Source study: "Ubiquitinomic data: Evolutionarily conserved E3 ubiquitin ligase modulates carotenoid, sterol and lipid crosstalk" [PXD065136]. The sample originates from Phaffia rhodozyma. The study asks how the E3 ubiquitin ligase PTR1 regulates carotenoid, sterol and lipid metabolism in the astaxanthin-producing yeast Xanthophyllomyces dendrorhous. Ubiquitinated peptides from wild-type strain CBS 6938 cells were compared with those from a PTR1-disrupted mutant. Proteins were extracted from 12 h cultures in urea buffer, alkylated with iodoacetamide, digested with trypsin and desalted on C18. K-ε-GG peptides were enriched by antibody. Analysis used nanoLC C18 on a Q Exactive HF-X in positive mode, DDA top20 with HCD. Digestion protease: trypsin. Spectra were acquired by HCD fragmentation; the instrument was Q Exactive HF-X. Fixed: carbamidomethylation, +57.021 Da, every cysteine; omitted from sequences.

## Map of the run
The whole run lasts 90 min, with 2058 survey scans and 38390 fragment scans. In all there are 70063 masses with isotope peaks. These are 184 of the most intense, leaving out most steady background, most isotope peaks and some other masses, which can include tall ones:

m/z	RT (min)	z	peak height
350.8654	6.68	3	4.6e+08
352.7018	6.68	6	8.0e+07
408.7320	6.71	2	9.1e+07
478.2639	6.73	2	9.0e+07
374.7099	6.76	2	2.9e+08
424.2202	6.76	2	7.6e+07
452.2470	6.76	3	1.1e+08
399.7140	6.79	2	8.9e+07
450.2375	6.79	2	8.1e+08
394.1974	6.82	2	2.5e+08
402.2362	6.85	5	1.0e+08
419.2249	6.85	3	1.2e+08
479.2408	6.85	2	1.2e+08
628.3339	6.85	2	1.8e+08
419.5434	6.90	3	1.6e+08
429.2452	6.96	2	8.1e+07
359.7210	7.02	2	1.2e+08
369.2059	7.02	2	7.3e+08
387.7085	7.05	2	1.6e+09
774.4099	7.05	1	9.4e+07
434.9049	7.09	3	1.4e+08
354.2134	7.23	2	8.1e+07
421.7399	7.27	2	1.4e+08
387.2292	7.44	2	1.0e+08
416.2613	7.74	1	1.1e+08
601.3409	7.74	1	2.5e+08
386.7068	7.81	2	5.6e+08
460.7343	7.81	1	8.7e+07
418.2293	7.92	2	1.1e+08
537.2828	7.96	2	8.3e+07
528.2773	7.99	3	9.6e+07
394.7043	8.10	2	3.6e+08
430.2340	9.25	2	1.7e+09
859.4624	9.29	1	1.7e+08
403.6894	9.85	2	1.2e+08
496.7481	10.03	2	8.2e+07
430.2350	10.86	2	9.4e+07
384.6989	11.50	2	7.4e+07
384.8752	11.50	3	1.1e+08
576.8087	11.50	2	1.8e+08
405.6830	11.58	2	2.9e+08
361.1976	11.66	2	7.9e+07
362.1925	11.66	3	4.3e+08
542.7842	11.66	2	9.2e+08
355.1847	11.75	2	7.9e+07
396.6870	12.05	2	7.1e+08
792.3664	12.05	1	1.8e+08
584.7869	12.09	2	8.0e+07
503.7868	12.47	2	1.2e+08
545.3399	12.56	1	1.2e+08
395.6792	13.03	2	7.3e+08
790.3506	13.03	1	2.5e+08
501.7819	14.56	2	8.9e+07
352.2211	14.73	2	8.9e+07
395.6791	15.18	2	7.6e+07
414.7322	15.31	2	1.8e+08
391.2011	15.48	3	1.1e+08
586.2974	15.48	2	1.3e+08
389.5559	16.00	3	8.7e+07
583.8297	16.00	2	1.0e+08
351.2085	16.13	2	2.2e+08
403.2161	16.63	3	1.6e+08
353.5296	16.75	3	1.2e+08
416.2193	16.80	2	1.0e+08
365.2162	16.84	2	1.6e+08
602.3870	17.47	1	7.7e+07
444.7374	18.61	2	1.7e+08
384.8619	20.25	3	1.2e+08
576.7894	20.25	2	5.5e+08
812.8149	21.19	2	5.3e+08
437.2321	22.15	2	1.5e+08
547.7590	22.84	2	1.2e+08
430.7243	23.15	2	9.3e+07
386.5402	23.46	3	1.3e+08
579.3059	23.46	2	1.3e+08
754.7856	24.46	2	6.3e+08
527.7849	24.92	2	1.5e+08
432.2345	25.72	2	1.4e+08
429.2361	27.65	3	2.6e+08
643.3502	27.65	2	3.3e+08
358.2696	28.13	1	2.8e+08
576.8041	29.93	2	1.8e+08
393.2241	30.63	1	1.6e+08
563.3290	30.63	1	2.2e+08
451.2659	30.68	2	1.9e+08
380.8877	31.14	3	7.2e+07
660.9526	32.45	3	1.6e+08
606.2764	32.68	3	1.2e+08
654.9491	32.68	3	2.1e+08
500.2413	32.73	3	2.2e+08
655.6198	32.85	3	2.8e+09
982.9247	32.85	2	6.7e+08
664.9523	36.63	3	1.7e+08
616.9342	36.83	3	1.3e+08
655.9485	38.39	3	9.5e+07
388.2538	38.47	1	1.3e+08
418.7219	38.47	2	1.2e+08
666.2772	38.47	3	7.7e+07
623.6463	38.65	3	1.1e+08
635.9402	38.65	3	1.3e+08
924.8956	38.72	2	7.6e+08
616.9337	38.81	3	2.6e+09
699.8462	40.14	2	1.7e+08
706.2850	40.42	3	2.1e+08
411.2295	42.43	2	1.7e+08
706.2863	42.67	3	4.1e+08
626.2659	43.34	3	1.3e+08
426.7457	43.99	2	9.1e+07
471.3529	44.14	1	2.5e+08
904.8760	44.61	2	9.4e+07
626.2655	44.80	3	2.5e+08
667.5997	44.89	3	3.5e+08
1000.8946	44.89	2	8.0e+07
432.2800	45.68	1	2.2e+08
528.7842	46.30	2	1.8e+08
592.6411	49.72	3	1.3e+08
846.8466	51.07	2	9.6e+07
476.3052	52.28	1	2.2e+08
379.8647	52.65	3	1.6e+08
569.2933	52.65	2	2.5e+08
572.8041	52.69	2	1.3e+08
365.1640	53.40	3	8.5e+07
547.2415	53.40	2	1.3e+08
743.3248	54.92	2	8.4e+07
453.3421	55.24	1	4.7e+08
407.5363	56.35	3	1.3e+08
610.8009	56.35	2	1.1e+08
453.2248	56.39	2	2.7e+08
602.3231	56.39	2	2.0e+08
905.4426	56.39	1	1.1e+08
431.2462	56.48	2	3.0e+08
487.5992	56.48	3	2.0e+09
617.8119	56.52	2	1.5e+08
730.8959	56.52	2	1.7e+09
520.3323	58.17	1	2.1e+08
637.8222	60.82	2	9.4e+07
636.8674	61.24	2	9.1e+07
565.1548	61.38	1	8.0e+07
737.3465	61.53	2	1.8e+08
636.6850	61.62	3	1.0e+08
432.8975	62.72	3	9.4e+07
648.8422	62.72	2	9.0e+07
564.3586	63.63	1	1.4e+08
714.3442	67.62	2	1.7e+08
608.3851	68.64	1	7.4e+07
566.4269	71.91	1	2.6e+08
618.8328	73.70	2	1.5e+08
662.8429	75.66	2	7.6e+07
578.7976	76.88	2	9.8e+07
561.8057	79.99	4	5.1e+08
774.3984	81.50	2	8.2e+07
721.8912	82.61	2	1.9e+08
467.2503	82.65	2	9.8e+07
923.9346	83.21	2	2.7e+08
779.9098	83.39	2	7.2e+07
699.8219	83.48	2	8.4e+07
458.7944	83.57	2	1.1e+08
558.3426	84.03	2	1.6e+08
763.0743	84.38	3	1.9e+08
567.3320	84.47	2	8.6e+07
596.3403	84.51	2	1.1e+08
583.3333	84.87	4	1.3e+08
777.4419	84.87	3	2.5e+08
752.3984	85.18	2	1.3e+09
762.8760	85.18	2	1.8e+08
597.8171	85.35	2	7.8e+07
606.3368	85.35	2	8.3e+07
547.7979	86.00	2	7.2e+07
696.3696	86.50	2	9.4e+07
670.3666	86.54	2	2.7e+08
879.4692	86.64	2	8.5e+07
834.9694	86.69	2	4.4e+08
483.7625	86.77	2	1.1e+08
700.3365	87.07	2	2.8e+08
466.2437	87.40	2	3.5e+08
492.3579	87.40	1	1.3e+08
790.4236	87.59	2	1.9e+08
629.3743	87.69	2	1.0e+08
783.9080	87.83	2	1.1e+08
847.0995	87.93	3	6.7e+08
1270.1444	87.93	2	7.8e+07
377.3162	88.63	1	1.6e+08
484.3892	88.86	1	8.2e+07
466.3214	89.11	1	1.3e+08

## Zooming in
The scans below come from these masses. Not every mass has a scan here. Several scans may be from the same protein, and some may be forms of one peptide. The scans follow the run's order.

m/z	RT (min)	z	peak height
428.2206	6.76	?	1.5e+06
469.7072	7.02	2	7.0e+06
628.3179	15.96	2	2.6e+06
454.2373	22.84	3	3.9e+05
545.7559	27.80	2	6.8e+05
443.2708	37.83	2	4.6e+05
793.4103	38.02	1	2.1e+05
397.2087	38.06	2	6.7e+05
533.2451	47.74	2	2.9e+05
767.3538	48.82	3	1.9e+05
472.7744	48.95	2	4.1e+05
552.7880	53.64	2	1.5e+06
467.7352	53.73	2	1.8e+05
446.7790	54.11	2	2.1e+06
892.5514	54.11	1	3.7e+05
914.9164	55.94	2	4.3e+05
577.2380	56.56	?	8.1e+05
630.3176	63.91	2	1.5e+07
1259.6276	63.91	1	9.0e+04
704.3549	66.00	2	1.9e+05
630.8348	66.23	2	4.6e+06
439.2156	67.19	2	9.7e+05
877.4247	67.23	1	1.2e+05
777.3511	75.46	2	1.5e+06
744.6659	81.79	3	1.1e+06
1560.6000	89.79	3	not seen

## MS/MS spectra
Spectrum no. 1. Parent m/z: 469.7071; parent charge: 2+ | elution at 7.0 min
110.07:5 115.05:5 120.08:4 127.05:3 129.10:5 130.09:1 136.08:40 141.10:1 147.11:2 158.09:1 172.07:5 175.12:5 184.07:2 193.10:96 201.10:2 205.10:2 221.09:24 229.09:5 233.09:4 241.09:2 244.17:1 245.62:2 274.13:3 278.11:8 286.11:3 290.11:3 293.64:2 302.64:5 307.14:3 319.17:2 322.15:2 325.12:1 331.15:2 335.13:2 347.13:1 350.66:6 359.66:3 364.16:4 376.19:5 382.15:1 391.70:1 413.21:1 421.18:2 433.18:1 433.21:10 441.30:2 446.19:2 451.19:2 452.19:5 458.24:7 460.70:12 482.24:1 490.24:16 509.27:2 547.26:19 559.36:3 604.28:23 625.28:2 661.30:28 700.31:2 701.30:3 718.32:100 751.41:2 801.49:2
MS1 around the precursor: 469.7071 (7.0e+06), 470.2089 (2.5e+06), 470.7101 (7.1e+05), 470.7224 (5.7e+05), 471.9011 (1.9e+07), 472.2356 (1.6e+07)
First choice: GYGGGGGGGGSR [confident]
Source protein: ATP-dependent RNA helicase DBP2-A (A0A0F7SPJ4, Phaffia rhodozyma)
Peak annotations: 115.05 is internal-GG | 136.08 is Imm-Y | 158.09 is y1-NH3 | 172.07 is internal-GGG | 175.12 is y1 | 193.10 is a2 | 221.09 is b2 | 229.09 is internal-GGGG | 245.62 is y6^2 | 274.13 is y7^2 | 278.11 is b3 | 293.64 is y8-H2O^2 | 302.64 is y8^2 | 307.14 is a4 | 319.17 is y3 | 322.15 is y9-H2O^2 | 331.15 is y9^2 | 335.13 is b4 | 350.66 is y10-H2O^2 | 359.66 is y10^2 | 376.19 is y4 | 433.21 is y5 | 460.70 is prec-H2O^2 | 490.24 is y6 | 547.26 is y7 | 604.28 is y8 | 661.30 is y9 | 700.31 is y10-H2O | 701.30 is y10-NH3 | 718.32 is y10

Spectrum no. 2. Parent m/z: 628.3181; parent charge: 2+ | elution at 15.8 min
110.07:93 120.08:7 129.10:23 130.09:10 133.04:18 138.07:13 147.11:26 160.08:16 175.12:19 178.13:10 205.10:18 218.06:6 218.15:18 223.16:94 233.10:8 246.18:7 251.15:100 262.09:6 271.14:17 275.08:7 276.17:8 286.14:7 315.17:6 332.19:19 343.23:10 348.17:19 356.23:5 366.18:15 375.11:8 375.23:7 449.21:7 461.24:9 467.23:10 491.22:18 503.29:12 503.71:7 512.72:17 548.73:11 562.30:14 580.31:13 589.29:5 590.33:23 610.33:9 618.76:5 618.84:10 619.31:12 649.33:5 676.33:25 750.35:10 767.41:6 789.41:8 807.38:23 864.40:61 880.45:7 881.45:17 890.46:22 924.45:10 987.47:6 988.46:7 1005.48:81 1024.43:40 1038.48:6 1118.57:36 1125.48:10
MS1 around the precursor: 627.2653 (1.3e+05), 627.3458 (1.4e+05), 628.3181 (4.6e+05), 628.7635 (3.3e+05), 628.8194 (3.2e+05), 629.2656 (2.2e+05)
First choice: HLDTISQENAK [confident]
Source protein: ATP-dependent RNA helicase DBP2-A (A0A0F7SPJ4, Phaffia rhodozyma)
Peak annotations: 110.07 is Imm-H | 129.10 is y1-H2O | 130.09 is y1-NH3 | 147.11 is y1 | 218.15 is y2 | 223.16 is a2 | 251.15 is b2 | 315.17 is y3-NH3 | 332.19 is y3 | 348.17 is b3-H2O | 366.18 is b3 | 449.21 is b4-H2O | 461.24 is y4 | 467.23 is b4 | 562.30 is b5-H2O | 580.31 is b5 | 589.29 is y5 | 619.31 is prec-H2O^2 | 649.33 is b6-H2O | 676.33 is y6 | 789.41 is y7 | 890.46 is y8 | 924.45 is b8 | 987.47 is y9-H2O | 988.46 is y9-NH3 | 1005.48 is y9 | 1038.48 is b9 | 1118.57 is y10
Looks chimeric with: MTCGGCSGAVTR, charge 2, m/z 628.76; its peaks: 175.12 is y1 | 233.10 is b2 | 276.17 is y2 | 375.23 is y3 | 503.29 is y5 | 590.33 is y6 | 750.35 is y7 | 807.38 is y8 | 864.40 is y9 | 1024.43 is y10 | 1125.48 is y11

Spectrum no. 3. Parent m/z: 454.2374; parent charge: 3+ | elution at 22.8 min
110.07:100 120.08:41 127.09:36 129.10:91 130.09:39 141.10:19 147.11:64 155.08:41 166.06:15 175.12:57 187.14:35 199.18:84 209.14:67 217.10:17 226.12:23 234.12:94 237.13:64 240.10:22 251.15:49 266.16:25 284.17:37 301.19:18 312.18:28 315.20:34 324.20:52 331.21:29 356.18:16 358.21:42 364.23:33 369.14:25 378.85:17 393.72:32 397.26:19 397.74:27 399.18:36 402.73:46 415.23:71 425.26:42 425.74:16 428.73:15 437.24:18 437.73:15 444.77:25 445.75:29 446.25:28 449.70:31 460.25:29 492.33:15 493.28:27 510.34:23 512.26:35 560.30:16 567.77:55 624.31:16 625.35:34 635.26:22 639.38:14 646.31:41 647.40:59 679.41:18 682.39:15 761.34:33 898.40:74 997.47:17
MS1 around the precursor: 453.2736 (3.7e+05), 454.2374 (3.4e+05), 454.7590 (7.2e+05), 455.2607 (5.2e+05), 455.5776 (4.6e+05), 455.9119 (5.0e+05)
First choice: LIHVHDGEEGVR [confident]
Source protein: threonine synthase (A0A0F7SNC4, Phaffia rhodozyma)
Peak annotations: 110.07 is Imm-H | 175.12 is y1 | 199.18 is a2 | 331.21 is y3 | 364.23 is b3 | 378.85 is y10^3 | 449.70 is y8^2 | 460.25 is y4 | 567.77 is y10^2 | 624.31 is y11^2 | 646.31 is y6 | 761.34 is y7 | 898.40 is y8 | 997.47 is y9
Looks chimeric with: NFHLIHK, charge 2, m/z 454.76; its peaks: 147.11 is y1 | 284.17 is y2 | 397.26 is y3 | 399.18 is b3 | 510.34 is y4 | 512.26 is b4 | 625.35 is b5 | 647.40 is y5

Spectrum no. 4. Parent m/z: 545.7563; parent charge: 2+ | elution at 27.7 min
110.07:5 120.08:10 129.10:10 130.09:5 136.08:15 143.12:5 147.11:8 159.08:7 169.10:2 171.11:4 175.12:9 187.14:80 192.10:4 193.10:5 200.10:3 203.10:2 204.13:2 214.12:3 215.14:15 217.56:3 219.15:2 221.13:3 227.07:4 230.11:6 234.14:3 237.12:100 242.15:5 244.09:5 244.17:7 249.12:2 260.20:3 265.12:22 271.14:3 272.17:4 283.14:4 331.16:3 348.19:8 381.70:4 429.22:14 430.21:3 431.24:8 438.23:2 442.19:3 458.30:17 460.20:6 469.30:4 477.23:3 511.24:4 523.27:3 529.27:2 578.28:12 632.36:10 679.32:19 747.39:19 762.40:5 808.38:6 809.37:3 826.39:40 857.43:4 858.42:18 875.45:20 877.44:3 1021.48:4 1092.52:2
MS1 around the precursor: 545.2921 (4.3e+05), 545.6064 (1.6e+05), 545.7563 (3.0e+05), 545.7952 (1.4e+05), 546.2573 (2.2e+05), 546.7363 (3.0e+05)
First choice: TYFTTENSK [confident]
Source protein: ATP-dependent RNA helicase DBP2-A (A0A0F7SPJ4, Phaffia rhodozyma)
Peak annotations: 120.08 is Imm-F | 129.10 is y1-H2O | 130.09 is y1-NH3 | 136.08 is Imm-Y | 147.11 is y1 | 203.10 is internal-TT | 221.13 is internal-FT-CO | 230.11 is y4-H2O^2 | 234.14 is y2 | 237.12 is a2 | 244.09 is internal-EN | 249.12 is internal-FT | 265.12 is b2 | 331.16 is y3-NH3 | 348.19 is y3 | 460.20 is y4-NH3 | 477.23 is y4 | 578.28 is y5 | 679.32 is y6 | 808.38 is y7-H2O | 809.37 is y7-NH3 | 826.39 is y7

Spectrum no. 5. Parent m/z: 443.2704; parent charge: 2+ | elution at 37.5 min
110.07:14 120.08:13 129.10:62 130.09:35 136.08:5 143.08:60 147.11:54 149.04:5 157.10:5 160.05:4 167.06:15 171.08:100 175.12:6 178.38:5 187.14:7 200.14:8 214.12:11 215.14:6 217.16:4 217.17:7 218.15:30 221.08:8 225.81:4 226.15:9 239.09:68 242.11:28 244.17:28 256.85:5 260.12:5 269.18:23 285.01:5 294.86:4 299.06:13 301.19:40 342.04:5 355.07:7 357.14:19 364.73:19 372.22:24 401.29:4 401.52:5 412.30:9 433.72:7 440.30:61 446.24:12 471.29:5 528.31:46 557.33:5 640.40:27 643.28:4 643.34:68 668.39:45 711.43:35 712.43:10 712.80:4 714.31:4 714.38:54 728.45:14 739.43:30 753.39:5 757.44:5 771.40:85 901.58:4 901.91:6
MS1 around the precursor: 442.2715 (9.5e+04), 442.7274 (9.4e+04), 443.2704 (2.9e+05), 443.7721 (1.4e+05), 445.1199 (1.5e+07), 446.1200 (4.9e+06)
First choice: RLGLPMAK [fairly confident]
Source protein: threonine synthase (A0A0F7SNC4, Phaffia rhodozyma)
Peak annotations: 129.10 is y1-H2O | 130.09 is y1-NH3 | 147.11 is y1 | 200.14 is y2-H2O | 218.15 is y2 | 269.18 is b5^2 | 412.30 is a4 | 440.30 is b4 | 446.24 is y4 | 640.40 is a6 | 668.39 is b6 | 711.43 is a7 | 739.43 is b7

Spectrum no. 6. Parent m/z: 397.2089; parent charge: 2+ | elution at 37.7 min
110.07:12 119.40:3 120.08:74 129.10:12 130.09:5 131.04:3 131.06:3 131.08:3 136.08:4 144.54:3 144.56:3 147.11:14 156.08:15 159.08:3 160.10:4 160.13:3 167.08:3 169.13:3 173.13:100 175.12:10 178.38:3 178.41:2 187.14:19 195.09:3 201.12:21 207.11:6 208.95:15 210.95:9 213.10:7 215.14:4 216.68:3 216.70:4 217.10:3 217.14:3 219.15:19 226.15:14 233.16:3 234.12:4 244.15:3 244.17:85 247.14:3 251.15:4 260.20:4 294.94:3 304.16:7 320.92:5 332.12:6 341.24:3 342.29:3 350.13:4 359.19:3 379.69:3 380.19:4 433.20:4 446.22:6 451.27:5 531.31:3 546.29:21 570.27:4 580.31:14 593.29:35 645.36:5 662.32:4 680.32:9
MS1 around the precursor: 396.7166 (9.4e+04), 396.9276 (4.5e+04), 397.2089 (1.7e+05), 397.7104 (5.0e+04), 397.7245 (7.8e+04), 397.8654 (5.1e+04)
First choice: SLFSDPK [fairly confident]
Source protein: threonine synthase (A0A0F7SNC4, Phaffia rhodozyma)
Peak annotations: 120.08 is Imm-F | 129.10 is y1-H2O | 130.09 is y1-NH3 | 147.11 is y1 | 173.13 is a2 | 201.12 is b2 | 226.15 is y2-H2O | 244.17 is y2 | 332.12 is internal-FSD-H2O | 350.13 is internal-FSD | 359.19 is y3 | 446.22 is y4 | 593.29 is y5

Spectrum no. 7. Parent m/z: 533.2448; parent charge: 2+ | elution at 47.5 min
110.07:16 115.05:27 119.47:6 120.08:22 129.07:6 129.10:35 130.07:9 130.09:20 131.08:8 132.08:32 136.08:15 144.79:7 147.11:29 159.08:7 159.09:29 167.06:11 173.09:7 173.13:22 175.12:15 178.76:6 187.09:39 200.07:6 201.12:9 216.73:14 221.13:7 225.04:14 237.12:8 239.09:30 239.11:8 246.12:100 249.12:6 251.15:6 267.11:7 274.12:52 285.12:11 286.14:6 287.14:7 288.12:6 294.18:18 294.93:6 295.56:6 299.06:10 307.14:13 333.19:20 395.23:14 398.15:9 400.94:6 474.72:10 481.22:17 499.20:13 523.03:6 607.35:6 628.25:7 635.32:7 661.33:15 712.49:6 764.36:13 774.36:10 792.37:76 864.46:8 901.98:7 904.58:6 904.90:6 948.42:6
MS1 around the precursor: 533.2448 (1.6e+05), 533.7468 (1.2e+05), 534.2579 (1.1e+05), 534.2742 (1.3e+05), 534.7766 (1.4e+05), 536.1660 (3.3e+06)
First choice: SWMEHTFK [confident]
Source protein: Serine/threonine-specific protein phosphatase/bis(5-nucleosyl)-tetraphosphatase (A0A0F7SFW5, Phaffia rhodozyma)
Peak annotations: 110.07 is Imm-H | 120.08 is Imm-F | 129.10 is y1-H2O | 130.09 is y1-NH3 | 147.11 is y1 | 159.09 is Imm-W | 221.13 is internal-TF-CO | 239.11 is internal-HT | 246.12 is a2 | 249.12 is internal-TF | 267.11 is internal-EH | 274.12 is b2 | 294.18 is y2 | 395.23 is y3 | 398.15 is internal-MEH | 481.22 is y7-NH3^2 | 499.20 is internal-MEHT | 661.33 is y5 | 774.36 is y6-H2O | 792.37 is y6

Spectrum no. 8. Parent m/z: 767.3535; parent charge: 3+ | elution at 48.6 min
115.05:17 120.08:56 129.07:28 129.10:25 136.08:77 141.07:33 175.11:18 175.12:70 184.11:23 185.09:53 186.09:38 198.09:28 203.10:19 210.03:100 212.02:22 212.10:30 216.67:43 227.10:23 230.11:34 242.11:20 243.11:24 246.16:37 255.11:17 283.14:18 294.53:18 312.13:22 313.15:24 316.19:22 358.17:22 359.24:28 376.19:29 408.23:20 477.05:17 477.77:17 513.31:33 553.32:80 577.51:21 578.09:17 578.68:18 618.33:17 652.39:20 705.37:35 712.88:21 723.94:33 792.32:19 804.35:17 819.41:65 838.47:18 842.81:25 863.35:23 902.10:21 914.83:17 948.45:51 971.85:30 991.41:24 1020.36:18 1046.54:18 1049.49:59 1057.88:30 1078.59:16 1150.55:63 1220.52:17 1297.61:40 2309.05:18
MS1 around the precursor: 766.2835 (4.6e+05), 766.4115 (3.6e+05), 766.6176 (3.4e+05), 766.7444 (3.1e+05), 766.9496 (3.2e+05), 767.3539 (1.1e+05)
First choice: AGTTGTSYTYFTTENSK(gg)NSR [confident]
Source protein: ATP-dependent RNA helicase DBP2-A (A0A0F7SPJ4, Phaffia rhodozyma)
Peak annotations: 120.08 is Imm-F | 129.07 is b2 | 136.08 is Imm-Y | 175.12 is y1 | 212.10 is b3-H2O | 230.11 is b3 | 313.15 is b4-H2O | 376.19 is y3 | 618.33 is y4 | 705.37 is y5 | 819.41 is y6 | 948.45 is y7 | 1049.49 is y8 | 1150.55 is y9 | 1297.61 is y10

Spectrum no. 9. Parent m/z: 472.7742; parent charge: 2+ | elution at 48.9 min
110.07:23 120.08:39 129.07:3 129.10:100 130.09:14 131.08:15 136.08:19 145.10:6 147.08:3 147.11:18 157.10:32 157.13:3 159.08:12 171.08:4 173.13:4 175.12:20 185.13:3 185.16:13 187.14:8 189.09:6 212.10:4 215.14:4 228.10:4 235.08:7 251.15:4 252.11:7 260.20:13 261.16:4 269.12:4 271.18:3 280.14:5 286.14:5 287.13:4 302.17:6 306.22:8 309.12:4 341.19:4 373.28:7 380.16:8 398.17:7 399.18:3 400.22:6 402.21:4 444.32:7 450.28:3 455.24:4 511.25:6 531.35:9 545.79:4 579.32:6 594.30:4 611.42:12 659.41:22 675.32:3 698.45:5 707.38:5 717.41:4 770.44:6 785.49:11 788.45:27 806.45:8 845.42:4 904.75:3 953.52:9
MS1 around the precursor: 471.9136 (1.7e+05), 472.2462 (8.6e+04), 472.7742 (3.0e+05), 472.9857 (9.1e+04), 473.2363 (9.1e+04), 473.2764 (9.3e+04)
First choice: GVEGASALLK [confident]
Source protein: threonine synthase (A0A0F7SNC4, Phaffia rhodozyma)
Peak annotations: 129.07 is internal-GA | 129.10 is a2 | 130.09 is y1-NH3 | 131.08 is internal-AS-CO | 147.11 is y1 | 157.10 is b2 | 157.13 is internal-AL-CO | 159.08 is internal-AS | 185.13 is internal-AL | 260.20 is y2 | 286.14 is b3 | 287.13 is internal-GASA | 373.28 is y3 | 444.32 is y4 | 531.35 is y5 | 659.41 is y7 | 770.44 is y8-H2O | 788.45 is y8

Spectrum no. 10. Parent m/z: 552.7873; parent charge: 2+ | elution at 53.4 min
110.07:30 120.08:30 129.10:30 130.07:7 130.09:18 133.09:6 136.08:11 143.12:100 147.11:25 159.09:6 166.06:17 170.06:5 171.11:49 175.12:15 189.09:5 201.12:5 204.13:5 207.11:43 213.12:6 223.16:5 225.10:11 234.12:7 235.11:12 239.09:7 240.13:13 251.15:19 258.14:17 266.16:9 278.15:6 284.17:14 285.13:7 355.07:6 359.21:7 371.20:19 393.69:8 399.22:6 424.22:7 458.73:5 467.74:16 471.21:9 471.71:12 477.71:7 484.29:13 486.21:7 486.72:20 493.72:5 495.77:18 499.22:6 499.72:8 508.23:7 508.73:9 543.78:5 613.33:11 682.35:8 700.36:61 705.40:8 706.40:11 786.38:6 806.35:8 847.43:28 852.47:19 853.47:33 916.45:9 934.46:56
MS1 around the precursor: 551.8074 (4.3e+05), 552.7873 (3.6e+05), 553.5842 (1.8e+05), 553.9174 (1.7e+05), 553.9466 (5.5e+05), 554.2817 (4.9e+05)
First choice: GLSFSELSHK [confident]
Source protein: threonine synthase (A0A0F7SNC4, Phaffia rhodozyma)
Peak annotations: 110.07 is Imm-H | 120.08 is Imm-F | 129.10 is y1-H2O | 130.09 is y1-NH3 | 143.12 is a2 | 147.11 is y1 | 171.11 is b2 | 201.12 is internal-LS | 207.11 is internal-SF-CO | 225.10 is internal-SH | 235.11 is internal-SF | 240.13 is b3-H2O | 258.14 is b3 | 266.16 is y2-H2O | 284.17 is y2 | 371.20 is y3 | 424.22 is y7^2 | 458.73 is y8-H2O^2 | 467.74 is y8^2 | 484.29 is y4 | 543.78 is prec-H2O^2 | 613.33 is y5 | 682.35 is y6-H2O | 700.36 is y6 | 847.43 is y7 | 916.45 is y8-H2O | 934.46 is y8

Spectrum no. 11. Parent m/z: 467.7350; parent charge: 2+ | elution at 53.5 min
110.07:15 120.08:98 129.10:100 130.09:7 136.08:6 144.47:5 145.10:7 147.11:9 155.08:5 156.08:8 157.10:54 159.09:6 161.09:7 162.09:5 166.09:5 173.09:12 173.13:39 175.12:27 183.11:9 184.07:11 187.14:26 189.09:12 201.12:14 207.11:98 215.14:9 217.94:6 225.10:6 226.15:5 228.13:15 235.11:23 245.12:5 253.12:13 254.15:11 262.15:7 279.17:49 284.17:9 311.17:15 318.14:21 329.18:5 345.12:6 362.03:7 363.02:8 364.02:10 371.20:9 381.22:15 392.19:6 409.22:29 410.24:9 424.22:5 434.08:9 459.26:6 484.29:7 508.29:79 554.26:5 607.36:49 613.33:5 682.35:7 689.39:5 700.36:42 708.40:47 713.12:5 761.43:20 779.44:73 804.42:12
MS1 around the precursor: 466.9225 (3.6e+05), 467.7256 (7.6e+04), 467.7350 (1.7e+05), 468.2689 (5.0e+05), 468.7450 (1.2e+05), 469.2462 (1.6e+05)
Relative to scan 10, the neutral mass is about 170.10 Da lighter. Shared peaks include that scan's y1, y2, y3, y4, y5, y6 and y7^2.
First choice: SFSELSHK [confident]
Source protein: threonine synthase (A0A0F7SNC4, Phaffia rhodozyma)
Peak annotations: 110.07 is Imm-H | 120.08 is Imm-F | 129.10 is y1-H2O | 130.09 is y1-NH3 | 147.11 is y1 | 207.11 is a2 | 235.11 is b2 | 284.17 is y2 | 371.20 is y3 | 424.22 is y7^2 | 484.29 is y4 | 613.33 is y5 | 682.35 is y6-H2O | 700.36 is y6

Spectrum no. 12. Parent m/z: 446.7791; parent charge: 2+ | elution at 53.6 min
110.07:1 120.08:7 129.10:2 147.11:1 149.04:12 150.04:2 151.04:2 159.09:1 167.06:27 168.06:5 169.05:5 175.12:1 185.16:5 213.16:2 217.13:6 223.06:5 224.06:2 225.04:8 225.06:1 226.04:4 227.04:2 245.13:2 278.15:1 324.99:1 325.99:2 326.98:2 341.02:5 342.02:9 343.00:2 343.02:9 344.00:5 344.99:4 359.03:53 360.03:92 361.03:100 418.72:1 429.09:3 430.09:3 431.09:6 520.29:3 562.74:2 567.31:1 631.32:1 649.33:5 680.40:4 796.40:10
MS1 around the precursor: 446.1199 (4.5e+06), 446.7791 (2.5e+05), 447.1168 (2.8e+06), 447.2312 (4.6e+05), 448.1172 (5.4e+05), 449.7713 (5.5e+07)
First choice: VIIFTATK [fairly confident]
Source protein: ATP-dependent RNA helicase DBP2-A (A0A0F7SPJ4, Phaffia rhodozyma)
Peak annotations: 120.08 is Imm-F | 129.10 is y1-H2O | 147.11 is y1 | 185.16 is a2 | 213.16 is b2 | 567.31 is y5 | 680.40 is y6

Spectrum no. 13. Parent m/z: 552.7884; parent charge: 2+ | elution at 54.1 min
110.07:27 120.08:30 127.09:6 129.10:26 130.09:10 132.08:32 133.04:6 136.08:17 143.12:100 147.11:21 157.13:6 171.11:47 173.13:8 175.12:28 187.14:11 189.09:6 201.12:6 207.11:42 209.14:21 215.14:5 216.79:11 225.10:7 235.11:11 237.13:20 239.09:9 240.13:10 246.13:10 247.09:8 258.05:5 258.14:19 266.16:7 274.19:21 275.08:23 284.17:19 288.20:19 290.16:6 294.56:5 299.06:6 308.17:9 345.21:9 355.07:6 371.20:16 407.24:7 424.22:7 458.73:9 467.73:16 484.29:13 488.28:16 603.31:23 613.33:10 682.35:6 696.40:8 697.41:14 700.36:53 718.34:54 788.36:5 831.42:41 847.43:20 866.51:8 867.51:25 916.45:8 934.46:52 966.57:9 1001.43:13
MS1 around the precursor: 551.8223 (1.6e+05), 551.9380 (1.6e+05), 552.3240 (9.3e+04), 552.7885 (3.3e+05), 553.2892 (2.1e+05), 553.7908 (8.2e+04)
Same precursor as scan 10. The peaks in common include that scan's y3, y4, y5, y6, y7, y7^2, y8 and y8^2.
First choice: GLSFSELSHK [confident]
Source protein: threonine synthase (A0A0F7SNC4, Phaffia rhodozyma)
Peak annotations: 110.07 is Imm-H | 120.08 is Imm-F | 129.10 is y1-H2O | 130.09 is y1-NH3 | 143.12 is a2 | 147.11 is y1 | 171.11 is b2 | 173.13 is internal-LS-CO | 201.12 is internal-LS | 207.11 is internal-SF-CO | 225.10 is internal-SH | 235.11 is internal-SF | 240.13 is b3-H2O | 258.14 is b3 | 266.16 is y2-H2O | 284.17 is y2 | 371.20 is y3 | 424.22 is y7^2 | 458.73 is y8-H2O^2 | 467.73 is y8^2 | 484.29 is y4 | 613.33 is y5 | 682.35 is y6-H2O | 700.36 is y6 | 847.43 is y7 | 916.45 is y8-H2O | 934.46 is y8
Looks chimeric with: HVAVPLPDVR, charge 2, m/z 551.82; its peaks: 175.12 is y1 | 237.13 is b2 | 274.19 is y2 | 308.17 is b3 | 407.24 is b4 | 696.40 is y6 | 866.51 is y8

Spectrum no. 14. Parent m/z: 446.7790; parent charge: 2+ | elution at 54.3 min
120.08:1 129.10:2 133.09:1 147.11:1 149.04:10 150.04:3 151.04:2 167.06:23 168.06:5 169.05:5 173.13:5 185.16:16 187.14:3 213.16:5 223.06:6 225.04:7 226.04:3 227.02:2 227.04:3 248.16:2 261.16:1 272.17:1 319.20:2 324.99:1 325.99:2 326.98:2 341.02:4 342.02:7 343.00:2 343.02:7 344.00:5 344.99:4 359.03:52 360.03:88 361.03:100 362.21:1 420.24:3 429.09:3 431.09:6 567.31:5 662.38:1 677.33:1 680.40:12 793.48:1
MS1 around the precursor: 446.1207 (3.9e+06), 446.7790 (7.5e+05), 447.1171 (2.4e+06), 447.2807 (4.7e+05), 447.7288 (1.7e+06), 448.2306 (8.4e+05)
The same precursor as scan 12. Recurring here: scan 12's b2, y1, y5 and y6.
First choice: VIIFTATK [fairly confident]
Source protein: ATP-dependent RNA helicase DBP2-A (A0A0F7SPJ4, Phaffia rhodozyma)
Peak annotations: 120.08 is Imm-F | 129.10 is y1-H2O | 147.11 is y1 | 185.16 is a2 | 213.16 is b2 | 248.16 is y2 | 319.20 is y3 | 420.24 is y4 | 567.31 is y5 | 662.38 is y6-H2O | 680.40 is y6 | 793.48 is y7

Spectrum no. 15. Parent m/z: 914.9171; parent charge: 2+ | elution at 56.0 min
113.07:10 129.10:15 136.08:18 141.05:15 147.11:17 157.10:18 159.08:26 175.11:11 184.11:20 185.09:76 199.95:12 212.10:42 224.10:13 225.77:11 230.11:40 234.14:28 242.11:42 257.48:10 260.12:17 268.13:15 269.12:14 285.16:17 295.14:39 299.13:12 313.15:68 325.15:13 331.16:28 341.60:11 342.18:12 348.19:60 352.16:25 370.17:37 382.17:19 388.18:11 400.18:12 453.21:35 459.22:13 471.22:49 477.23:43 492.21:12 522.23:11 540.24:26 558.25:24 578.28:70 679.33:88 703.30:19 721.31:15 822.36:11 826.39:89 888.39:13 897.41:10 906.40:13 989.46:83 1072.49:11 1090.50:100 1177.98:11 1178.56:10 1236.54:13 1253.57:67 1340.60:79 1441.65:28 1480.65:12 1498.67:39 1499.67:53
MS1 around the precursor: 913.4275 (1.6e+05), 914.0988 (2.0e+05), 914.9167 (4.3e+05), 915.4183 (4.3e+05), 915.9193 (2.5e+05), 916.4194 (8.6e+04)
Compared with scan 4, the neutral mass is about 738.32 Da heavier. The peaks in common include that scan's y1, y2, y3, y4, y5, y6 and y7.
First choice: AGTTGTSYTYFTTENSK [confident]
Source protein: ATP-dependent RNA helicase DBP2-A (A0A0F7SPJ4, Phaffia rhodozyma)
Peak annotations: 129.10 is y1-H2O | 136.08 is Imm-Y | 147.11 is y1 | 159.08 is internal-GT | 212.10 is b3-H2O | 230.11 is b3 | 234.14 is y2 | 242.11 is internal-GTT-H2O | 260.12 is internal-GTT | 313.15 is b4-H2O | 331.16 is b4 | 348.19 is y3 | 370.17 is b5-H2O | 388.18 is b5 | 459.22 is y4-H2O | 471.22 is b6-H2O | 477.23 is y4 | 558.25 is b7-H2O | 578.28 is y5 | 679.33 is y6 | 721.31 is b8-H2O | 822.36 is b9-H2O | 826.39 is y7 | 906.40 is prec-NH3^2 | 989.46 is y8 | 1072.49 is y9-H2O | 1090.50 is y9 | 1236.54 is y10-NH3 | 1253.57 is y10 | 1340.60 is y11 | 1441.65 is y12 | 1480.65 is y13-H2O | 1498.67 is y13 | 1499.67 is y13 iso1

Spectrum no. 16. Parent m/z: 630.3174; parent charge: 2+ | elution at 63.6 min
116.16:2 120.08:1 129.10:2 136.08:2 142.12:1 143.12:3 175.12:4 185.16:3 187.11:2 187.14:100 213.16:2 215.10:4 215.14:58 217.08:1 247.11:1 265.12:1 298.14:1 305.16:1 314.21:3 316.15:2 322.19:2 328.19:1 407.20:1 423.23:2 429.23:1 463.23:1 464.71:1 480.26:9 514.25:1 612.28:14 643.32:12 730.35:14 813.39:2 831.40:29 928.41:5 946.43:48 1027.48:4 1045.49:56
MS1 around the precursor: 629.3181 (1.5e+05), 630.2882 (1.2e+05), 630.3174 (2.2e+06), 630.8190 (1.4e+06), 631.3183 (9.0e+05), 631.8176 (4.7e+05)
First choice: TLVDTSYGTFR [confident]
Source protein: threonine synthase (A0A0F7SNC4, Phaffia rhodozyma)
Peak annotations: 120.08 is Imm-F | 136.08 is Imm-Y | 175.12 is y1 | 185.16 is internal-LV-CO | 187.11 is internal-VD-CO | 187.14 is a2 | 213.16 is internal-LV | 215.10 is internal-VD | 215.14 is b2 | 217.08 is internal-DT | 298.14 is internal-VDT-H2O | 305.16 is y2-NH3 | 314.21 is b3 | 316.15 is internal-VDT | 322.19 is y2 | 328.19 is internal-LVD | 407.20 is y7-H2O^2 | 423.23 is y3 | 429.23 is b4 | 463.23 is y4-NH3 | 464.71 is y8-H2O^2 | 480.26 is y4 | 514.25 is y9-H2O^2 | 643.32 is y5 | 730.35 is y6 | 813.39 is y7-H2O | 831.40 is y7 | 928.41 is y8-H2O | 946.43 is y8 | 1027.48 is y9-H2O | 1045.49 is y9

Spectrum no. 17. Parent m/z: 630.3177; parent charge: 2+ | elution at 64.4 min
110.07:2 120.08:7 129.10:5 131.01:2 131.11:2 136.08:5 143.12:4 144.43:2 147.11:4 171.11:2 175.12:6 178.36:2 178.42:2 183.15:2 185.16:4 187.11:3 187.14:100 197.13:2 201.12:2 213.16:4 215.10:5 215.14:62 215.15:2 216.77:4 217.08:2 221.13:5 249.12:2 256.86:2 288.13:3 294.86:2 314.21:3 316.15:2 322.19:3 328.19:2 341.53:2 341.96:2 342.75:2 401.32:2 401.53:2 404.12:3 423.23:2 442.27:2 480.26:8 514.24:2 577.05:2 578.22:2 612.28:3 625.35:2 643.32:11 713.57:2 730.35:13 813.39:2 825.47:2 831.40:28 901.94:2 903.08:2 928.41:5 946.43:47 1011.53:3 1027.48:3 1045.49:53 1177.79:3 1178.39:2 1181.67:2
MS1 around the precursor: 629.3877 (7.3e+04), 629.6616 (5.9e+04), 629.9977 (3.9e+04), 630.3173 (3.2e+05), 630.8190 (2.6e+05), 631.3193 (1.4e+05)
Same precursor as scan 16. Shared peaks include that scan's y2, y3, y4, y5, y6, y7, y8 and y9.
First choice: TLVDTSYGTFR [confident]
Source protein: threonine synthase (A0A0F7SNC4, Phaffia rhodozyma)
Peak annotations: 120.08 is Imm-F | 136.08 is Imm-Y | 175.12 is y1 | 185.16 is internal-LV-CO | 187.11 is internal-VD-CO | 187.14 is a2 | 197.13 is b2-H2O | 213.16 is internal-LV | 215.10 is internal-VD | 215.14 is b2 | 217.08 is internal-DT | 221.13 is internal-TF-CO | 249.12 is internal-TF | 314.21 is b3 | 316.15 is internal-VDT | 322.19 is y2 | 328.19 is internal-LVD | 423.23 is y3 | 480.26 is y4 | 514.24 is y9-H2O^2 | 643.32 is y5 | 730.35 is y6 | 813.39 is y7-H2O | 831.40 is y7 | 928.41 is y8-H2O | 946.43 is y8 | 1027.48 is y9-H2O | 1045.49 is y9

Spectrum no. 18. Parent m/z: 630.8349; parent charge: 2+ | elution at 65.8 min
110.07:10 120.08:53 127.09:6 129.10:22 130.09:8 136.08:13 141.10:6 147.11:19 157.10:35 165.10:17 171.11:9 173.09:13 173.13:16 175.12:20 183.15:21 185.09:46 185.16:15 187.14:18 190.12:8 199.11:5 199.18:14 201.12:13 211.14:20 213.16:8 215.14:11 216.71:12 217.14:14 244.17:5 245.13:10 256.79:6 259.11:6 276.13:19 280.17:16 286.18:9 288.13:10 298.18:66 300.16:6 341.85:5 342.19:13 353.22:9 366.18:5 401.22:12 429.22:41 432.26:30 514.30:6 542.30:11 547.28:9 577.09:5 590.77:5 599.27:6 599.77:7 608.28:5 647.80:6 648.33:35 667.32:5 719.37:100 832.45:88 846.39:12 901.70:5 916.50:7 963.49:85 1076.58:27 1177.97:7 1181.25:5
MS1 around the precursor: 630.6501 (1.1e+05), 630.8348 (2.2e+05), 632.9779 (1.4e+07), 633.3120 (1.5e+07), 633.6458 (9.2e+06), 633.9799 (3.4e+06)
First choice: SPIMIATDVASR [confident]
Source protein: ATP-dependent RNA helicase DBP2-A (A0A0F7SPJ4, Phaffia rhodozyma)
Peak annotations: 157.10 is a2 | 171.11 is internal-VA | 173.09 is internal-AT | 175.12 is y1 | 183.15 is internal-PI-CO | 185.09 is b2 | 211.14 is internal-PI | 217.14 is internal-IM-CO | 245.13 is internal-IM | 280.17 is b3-H2O | 286.18 is internal-IAT | 298.18 is b3 | 342.19 is internal-PIM | 401.22 is a4 | 429.22 is b4 | 432.26 is y4 | 514.30 is a5 | 542.30 is b5 | 547.28 is y5 | 648.33 is y6 | 719.37 is y7 | 832.45 is y8 | 963.49 is y9 | 1076.58 is y10

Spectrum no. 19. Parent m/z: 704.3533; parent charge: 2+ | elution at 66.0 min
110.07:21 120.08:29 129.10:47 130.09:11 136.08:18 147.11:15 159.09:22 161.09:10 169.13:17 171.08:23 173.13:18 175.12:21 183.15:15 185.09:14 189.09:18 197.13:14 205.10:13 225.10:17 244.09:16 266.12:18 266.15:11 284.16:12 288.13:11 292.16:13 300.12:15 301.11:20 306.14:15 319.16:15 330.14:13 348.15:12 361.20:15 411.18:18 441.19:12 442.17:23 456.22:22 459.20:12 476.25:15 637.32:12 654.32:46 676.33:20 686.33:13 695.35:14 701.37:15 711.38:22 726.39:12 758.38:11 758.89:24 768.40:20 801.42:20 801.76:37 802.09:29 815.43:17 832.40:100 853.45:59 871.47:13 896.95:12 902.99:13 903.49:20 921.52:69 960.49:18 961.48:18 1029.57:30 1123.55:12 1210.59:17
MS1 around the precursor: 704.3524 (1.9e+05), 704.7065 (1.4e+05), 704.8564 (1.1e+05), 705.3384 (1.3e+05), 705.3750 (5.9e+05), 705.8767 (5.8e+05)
First choice: QDGWPALAIHGDK [confident]
Source protein: ATP-dependent RNA helicase DBP2-A (A0A0F7SPJ4, Phaffia rhodozyma)
Peak annotations: 110.07 is Imm-H | 129.10 is y1-H2O | 130.09 is y1-NH3 | 147.11 is y1 | 159.09 is Imm-W | 244.09 is b2 | 301.11 is b3 | 319.16 is y3 | 456.22 is y4 | 695.35 is prec-H2O^2 | 921.52 is y9

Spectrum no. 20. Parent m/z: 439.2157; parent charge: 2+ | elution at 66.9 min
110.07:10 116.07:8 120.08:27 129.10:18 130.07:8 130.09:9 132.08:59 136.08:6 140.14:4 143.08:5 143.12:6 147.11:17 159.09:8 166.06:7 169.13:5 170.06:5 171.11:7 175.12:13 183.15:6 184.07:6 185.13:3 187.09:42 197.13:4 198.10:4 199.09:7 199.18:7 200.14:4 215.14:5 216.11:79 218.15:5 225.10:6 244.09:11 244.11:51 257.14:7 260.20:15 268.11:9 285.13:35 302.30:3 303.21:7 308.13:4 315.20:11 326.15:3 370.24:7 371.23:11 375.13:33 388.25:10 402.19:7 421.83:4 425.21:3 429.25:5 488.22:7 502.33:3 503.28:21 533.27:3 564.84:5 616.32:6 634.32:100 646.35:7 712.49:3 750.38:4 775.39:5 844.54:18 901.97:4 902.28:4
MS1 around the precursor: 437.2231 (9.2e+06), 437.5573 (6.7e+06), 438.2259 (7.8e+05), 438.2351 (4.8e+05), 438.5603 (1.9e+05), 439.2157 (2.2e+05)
First choice: GWMDQLK [confident]
Source protein: threonine synthase (A0A0F7SNC4, Phaffia rhodozyma)
Peak annotations: 129.10 is y1-H2O | 130.09 is y1-NH3 | 147.11 is y1 | 159.09 is Imm-W | 216.11 is a2 | 244.09 is internal-DQ | 244.11 is b2 | 260.20 is y2 | 370.24 is y3-H2O | 371.23 is y3-NH3 | 375.13 is internal-MDQ | 388.25 is y3 | 402.19 is y6-NH3^2 | 488.22 is internal-MDQL | 503.28 is y4 | 616.32 is y5-H2O | 634.32 is y5

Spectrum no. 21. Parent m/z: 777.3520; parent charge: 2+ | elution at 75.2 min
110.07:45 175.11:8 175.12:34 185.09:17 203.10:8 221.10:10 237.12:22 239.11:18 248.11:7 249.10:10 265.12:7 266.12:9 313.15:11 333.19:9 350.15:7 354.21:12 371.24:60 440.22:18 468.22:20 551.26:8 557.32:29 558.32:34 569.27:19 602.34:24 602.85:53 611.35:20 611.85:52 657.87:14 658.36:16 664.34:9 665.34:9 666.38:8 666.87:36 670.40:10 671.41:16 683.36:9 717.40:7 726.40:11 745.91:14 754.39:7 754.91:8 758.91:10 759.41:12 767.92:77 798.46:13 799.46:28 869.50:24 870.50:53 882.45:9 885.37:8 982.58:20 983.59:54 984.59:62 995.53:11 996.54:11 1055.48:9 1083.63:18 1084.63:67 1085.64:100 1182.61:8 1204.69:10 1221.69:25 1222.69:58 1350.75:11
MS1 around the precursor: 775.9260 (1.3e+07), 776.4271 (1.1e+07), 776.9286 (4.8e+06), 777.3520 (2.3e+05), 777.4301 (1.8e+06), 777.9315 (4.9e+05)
First choice: TYSFGLDSGCVYGK [tentative]
Source protein: Serine/threonine-specific protein phosphatase/bis(5-nucleosyl)-tetraphosphatase (A0A0F7SFW5, Phaffia rhodozyma), if the peptide is right
Peak annotations: 237.12 is a2 | 265.12 is b2 | 885.37 is y8 | 1055.48 is y10

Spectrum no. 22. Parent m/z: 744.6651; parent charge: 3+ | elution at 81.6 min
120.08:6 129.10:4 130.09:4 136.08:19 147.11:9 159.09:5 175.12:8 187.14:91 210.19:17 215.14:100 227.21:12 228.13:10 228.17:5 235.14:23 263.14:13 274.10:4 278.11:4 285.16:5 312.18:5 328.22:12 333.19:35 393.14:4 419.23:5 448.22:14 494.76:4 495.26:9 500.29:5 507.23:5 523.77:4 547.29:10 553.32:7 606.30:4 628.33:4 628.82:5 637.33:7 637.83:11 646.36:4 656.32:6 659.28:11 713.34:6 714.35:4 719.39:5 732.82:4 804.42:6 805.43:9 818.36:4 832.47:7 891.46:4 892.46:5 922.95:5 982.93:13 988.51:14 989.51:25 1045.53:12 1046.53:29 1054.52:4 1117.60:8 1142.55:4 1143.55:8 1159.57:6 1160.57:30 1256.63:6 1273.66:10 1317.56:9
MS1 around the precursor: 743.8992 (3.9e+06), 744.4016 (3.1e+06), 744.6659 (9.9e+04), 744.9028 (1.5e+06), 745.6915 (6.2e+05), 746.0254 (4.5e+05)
First choice: YVINYDFPNNCEDYIHR [fairly confident]
Source protein: ATP-dependent RNA helicase DBP2-A (A0A0F7SPJ4, Phaffia rhodozyma)
Peak annotations: 120.08 is Imm-F | 136.08 is Imm-Y | 175.12 is y1 | 235.14 is a2 | 263.14 is b2 | 312.18 is y2 | 659.28 is y10^2 | 732.82 is y11^2 | 1317.56 is y10
Looks chimeric with: TLLNGPSGTVVDWK, charge 2, m/z 743.90; its peaks: 147.11 is y1 | 215.14 is b2 | 328.22 is b3 | 333.19 is y2 | 448.22 is y3 | 547.29 is y4 | 646.36 is y5 | 804.42 is y7 | 891.46 is y8 | 988.51 is y9 | 1045.53 is y10 | 1159.57 is y11

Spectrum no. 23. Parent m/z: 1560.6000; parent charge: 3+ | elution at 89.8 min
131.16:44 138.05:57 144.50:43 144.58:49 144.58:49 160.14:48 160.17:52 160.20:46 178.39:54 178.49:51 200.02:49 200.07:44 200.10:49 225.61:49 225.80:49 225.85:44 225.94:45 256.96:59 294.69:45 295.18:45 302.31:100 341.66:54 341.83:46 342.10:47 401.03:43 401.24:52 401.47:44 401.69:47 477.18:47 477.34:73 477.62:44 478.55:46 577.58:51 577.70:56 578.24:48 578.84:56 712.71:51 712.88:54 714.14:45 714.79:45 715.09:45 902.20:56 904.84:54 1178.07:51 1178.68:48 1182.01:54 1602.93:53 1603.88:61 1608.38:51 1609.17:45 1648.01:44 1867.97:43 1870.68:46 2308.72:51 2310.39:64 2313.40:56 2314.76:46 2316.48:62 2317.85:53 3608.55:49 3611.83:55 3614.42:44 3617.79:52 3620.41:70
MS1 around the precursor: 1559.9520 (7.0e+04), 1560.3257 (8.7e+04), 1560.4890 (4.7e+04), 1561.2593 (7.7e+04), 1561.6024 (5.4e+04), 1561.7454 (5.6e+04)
First choice: unidentified

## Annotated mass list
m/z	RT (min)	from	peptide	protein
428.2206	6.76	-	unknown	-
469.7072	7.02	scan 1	GYGGGGGGGGSR	ATP-dependent RNA helicase DBP2-A (A0A0F7SPJ4)
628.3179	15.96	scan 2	HLDTISQENAK	ATP-dependent RNA helicase DBP2-A (A0A0F7SPJ4)
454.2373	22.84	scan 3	LIHVHDGEEGVR	threonine synthase (A0A0F7SNC4)
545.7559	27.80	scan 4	TYFTTENSK	ATP-dependent RNA helicase DBP2-A (A0A0F7SPJ4)
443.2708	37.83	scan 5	RLGLPMAK	threonine synthase (A0A0F7SNC4)
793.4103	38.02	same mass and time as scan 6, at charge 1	SLFSDPK	threonine synthase (A0A0F7SNC4)
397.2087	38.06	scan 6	SLFSDPK	threonine synthase (A0A0F7SNC4)
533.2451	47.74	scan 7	SWMEHTFK	Serine/threonine-specific protein phosphatase/bis(5-nucleosyl)-tetraphosphatase (A0A0F7SFW5)
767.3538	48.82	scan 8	AGTTGTSYTYFTTENSK(gg)NSR	ATP-dependent RNA helicase DBP2-A (A0A0F7SPJ4)
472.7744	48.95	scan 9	GVEGASALLK	threonine synthase (A0A0F7SNC4)
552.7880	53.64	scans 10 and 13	GLSFSELSHK	threonine synthase (A0A0F7SNC4)
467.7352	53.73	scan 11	SFSELSHK	threonine synthase (A0A0F7SNC4)
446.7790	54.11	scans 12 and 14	VIIFTATK	ATP-dependent RNA helicase DBP2-A (A0A0F7SPJ4)
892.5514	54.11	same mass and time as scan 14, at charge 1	VIIFTATK	ATP-dependent RNA helicase DBP2-A (A0A0F7SPJ4)
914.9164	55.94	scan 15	AGTTGTSYTYFTTENSK	ATP-dependent RNA helicase DBP2-A (A0A0F7SPJ4)
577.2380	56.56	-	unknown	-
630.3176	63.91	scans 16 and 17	TLVDTSYGTFR	threonine synthase (A0A0F7SNC4)
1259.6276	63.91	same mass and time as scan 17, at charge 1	TLVDTSYGTFR	threonine synthase (A0A0F7SNC4)
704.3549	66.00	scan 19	QDGWPALAIHGDK	ATP-dependent RNA helicase DBP2-A (A0A0F7SPJ4)
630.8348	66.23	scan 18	SPIMIATDVASR	ATP-dependent RNA helicase DBP2-A (A0A0F7SPJ4)
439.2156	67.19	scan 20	GWMDQLK	threonine synthase (A0A0F7SNC4)
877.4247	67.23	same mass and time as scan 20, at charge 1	GWMDQLK	threonine synthase (A0A0F7SNC4)
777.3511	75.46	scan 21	TYSFGLDSGCVYGK (uncertain)	Serine/threonine-specific protein phosphatase/bis(5-nucleosyl)-tetraphosphatase (A0A0F7SFW5), if the peptide is right
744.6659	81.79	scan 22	YVINYDFPNNCEDYIHR	ATP-dependent RNA helicase DBP2-A (A0A0F7SPJ4)
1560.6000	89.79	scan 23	unknown	-

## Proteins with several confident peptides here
- Scans 1, 2, 4, 8, 12, 14, 15, 18, 19 and 22: 9 peptides of ATP-dependent RNA helicase DBP2-A (A0A0F7SPJ4, Phaffia rhodozyma). These scans cover residues 360-378, 390-402, 419-430, 452-468, 475-494 and 555-566 of its 567 residues.
- Scans 3, 5, 6, 9, 10, 11, 13, 16, 17 and 20: 8 peptides of threonine synthase (A0A0F7SNC4, Phaffia rhodozyma). These scans cover residues 969-978, 996-1006, 1134-1140, 1199-1206, 1276-1292 and 1404-1415 of its 1445 residues.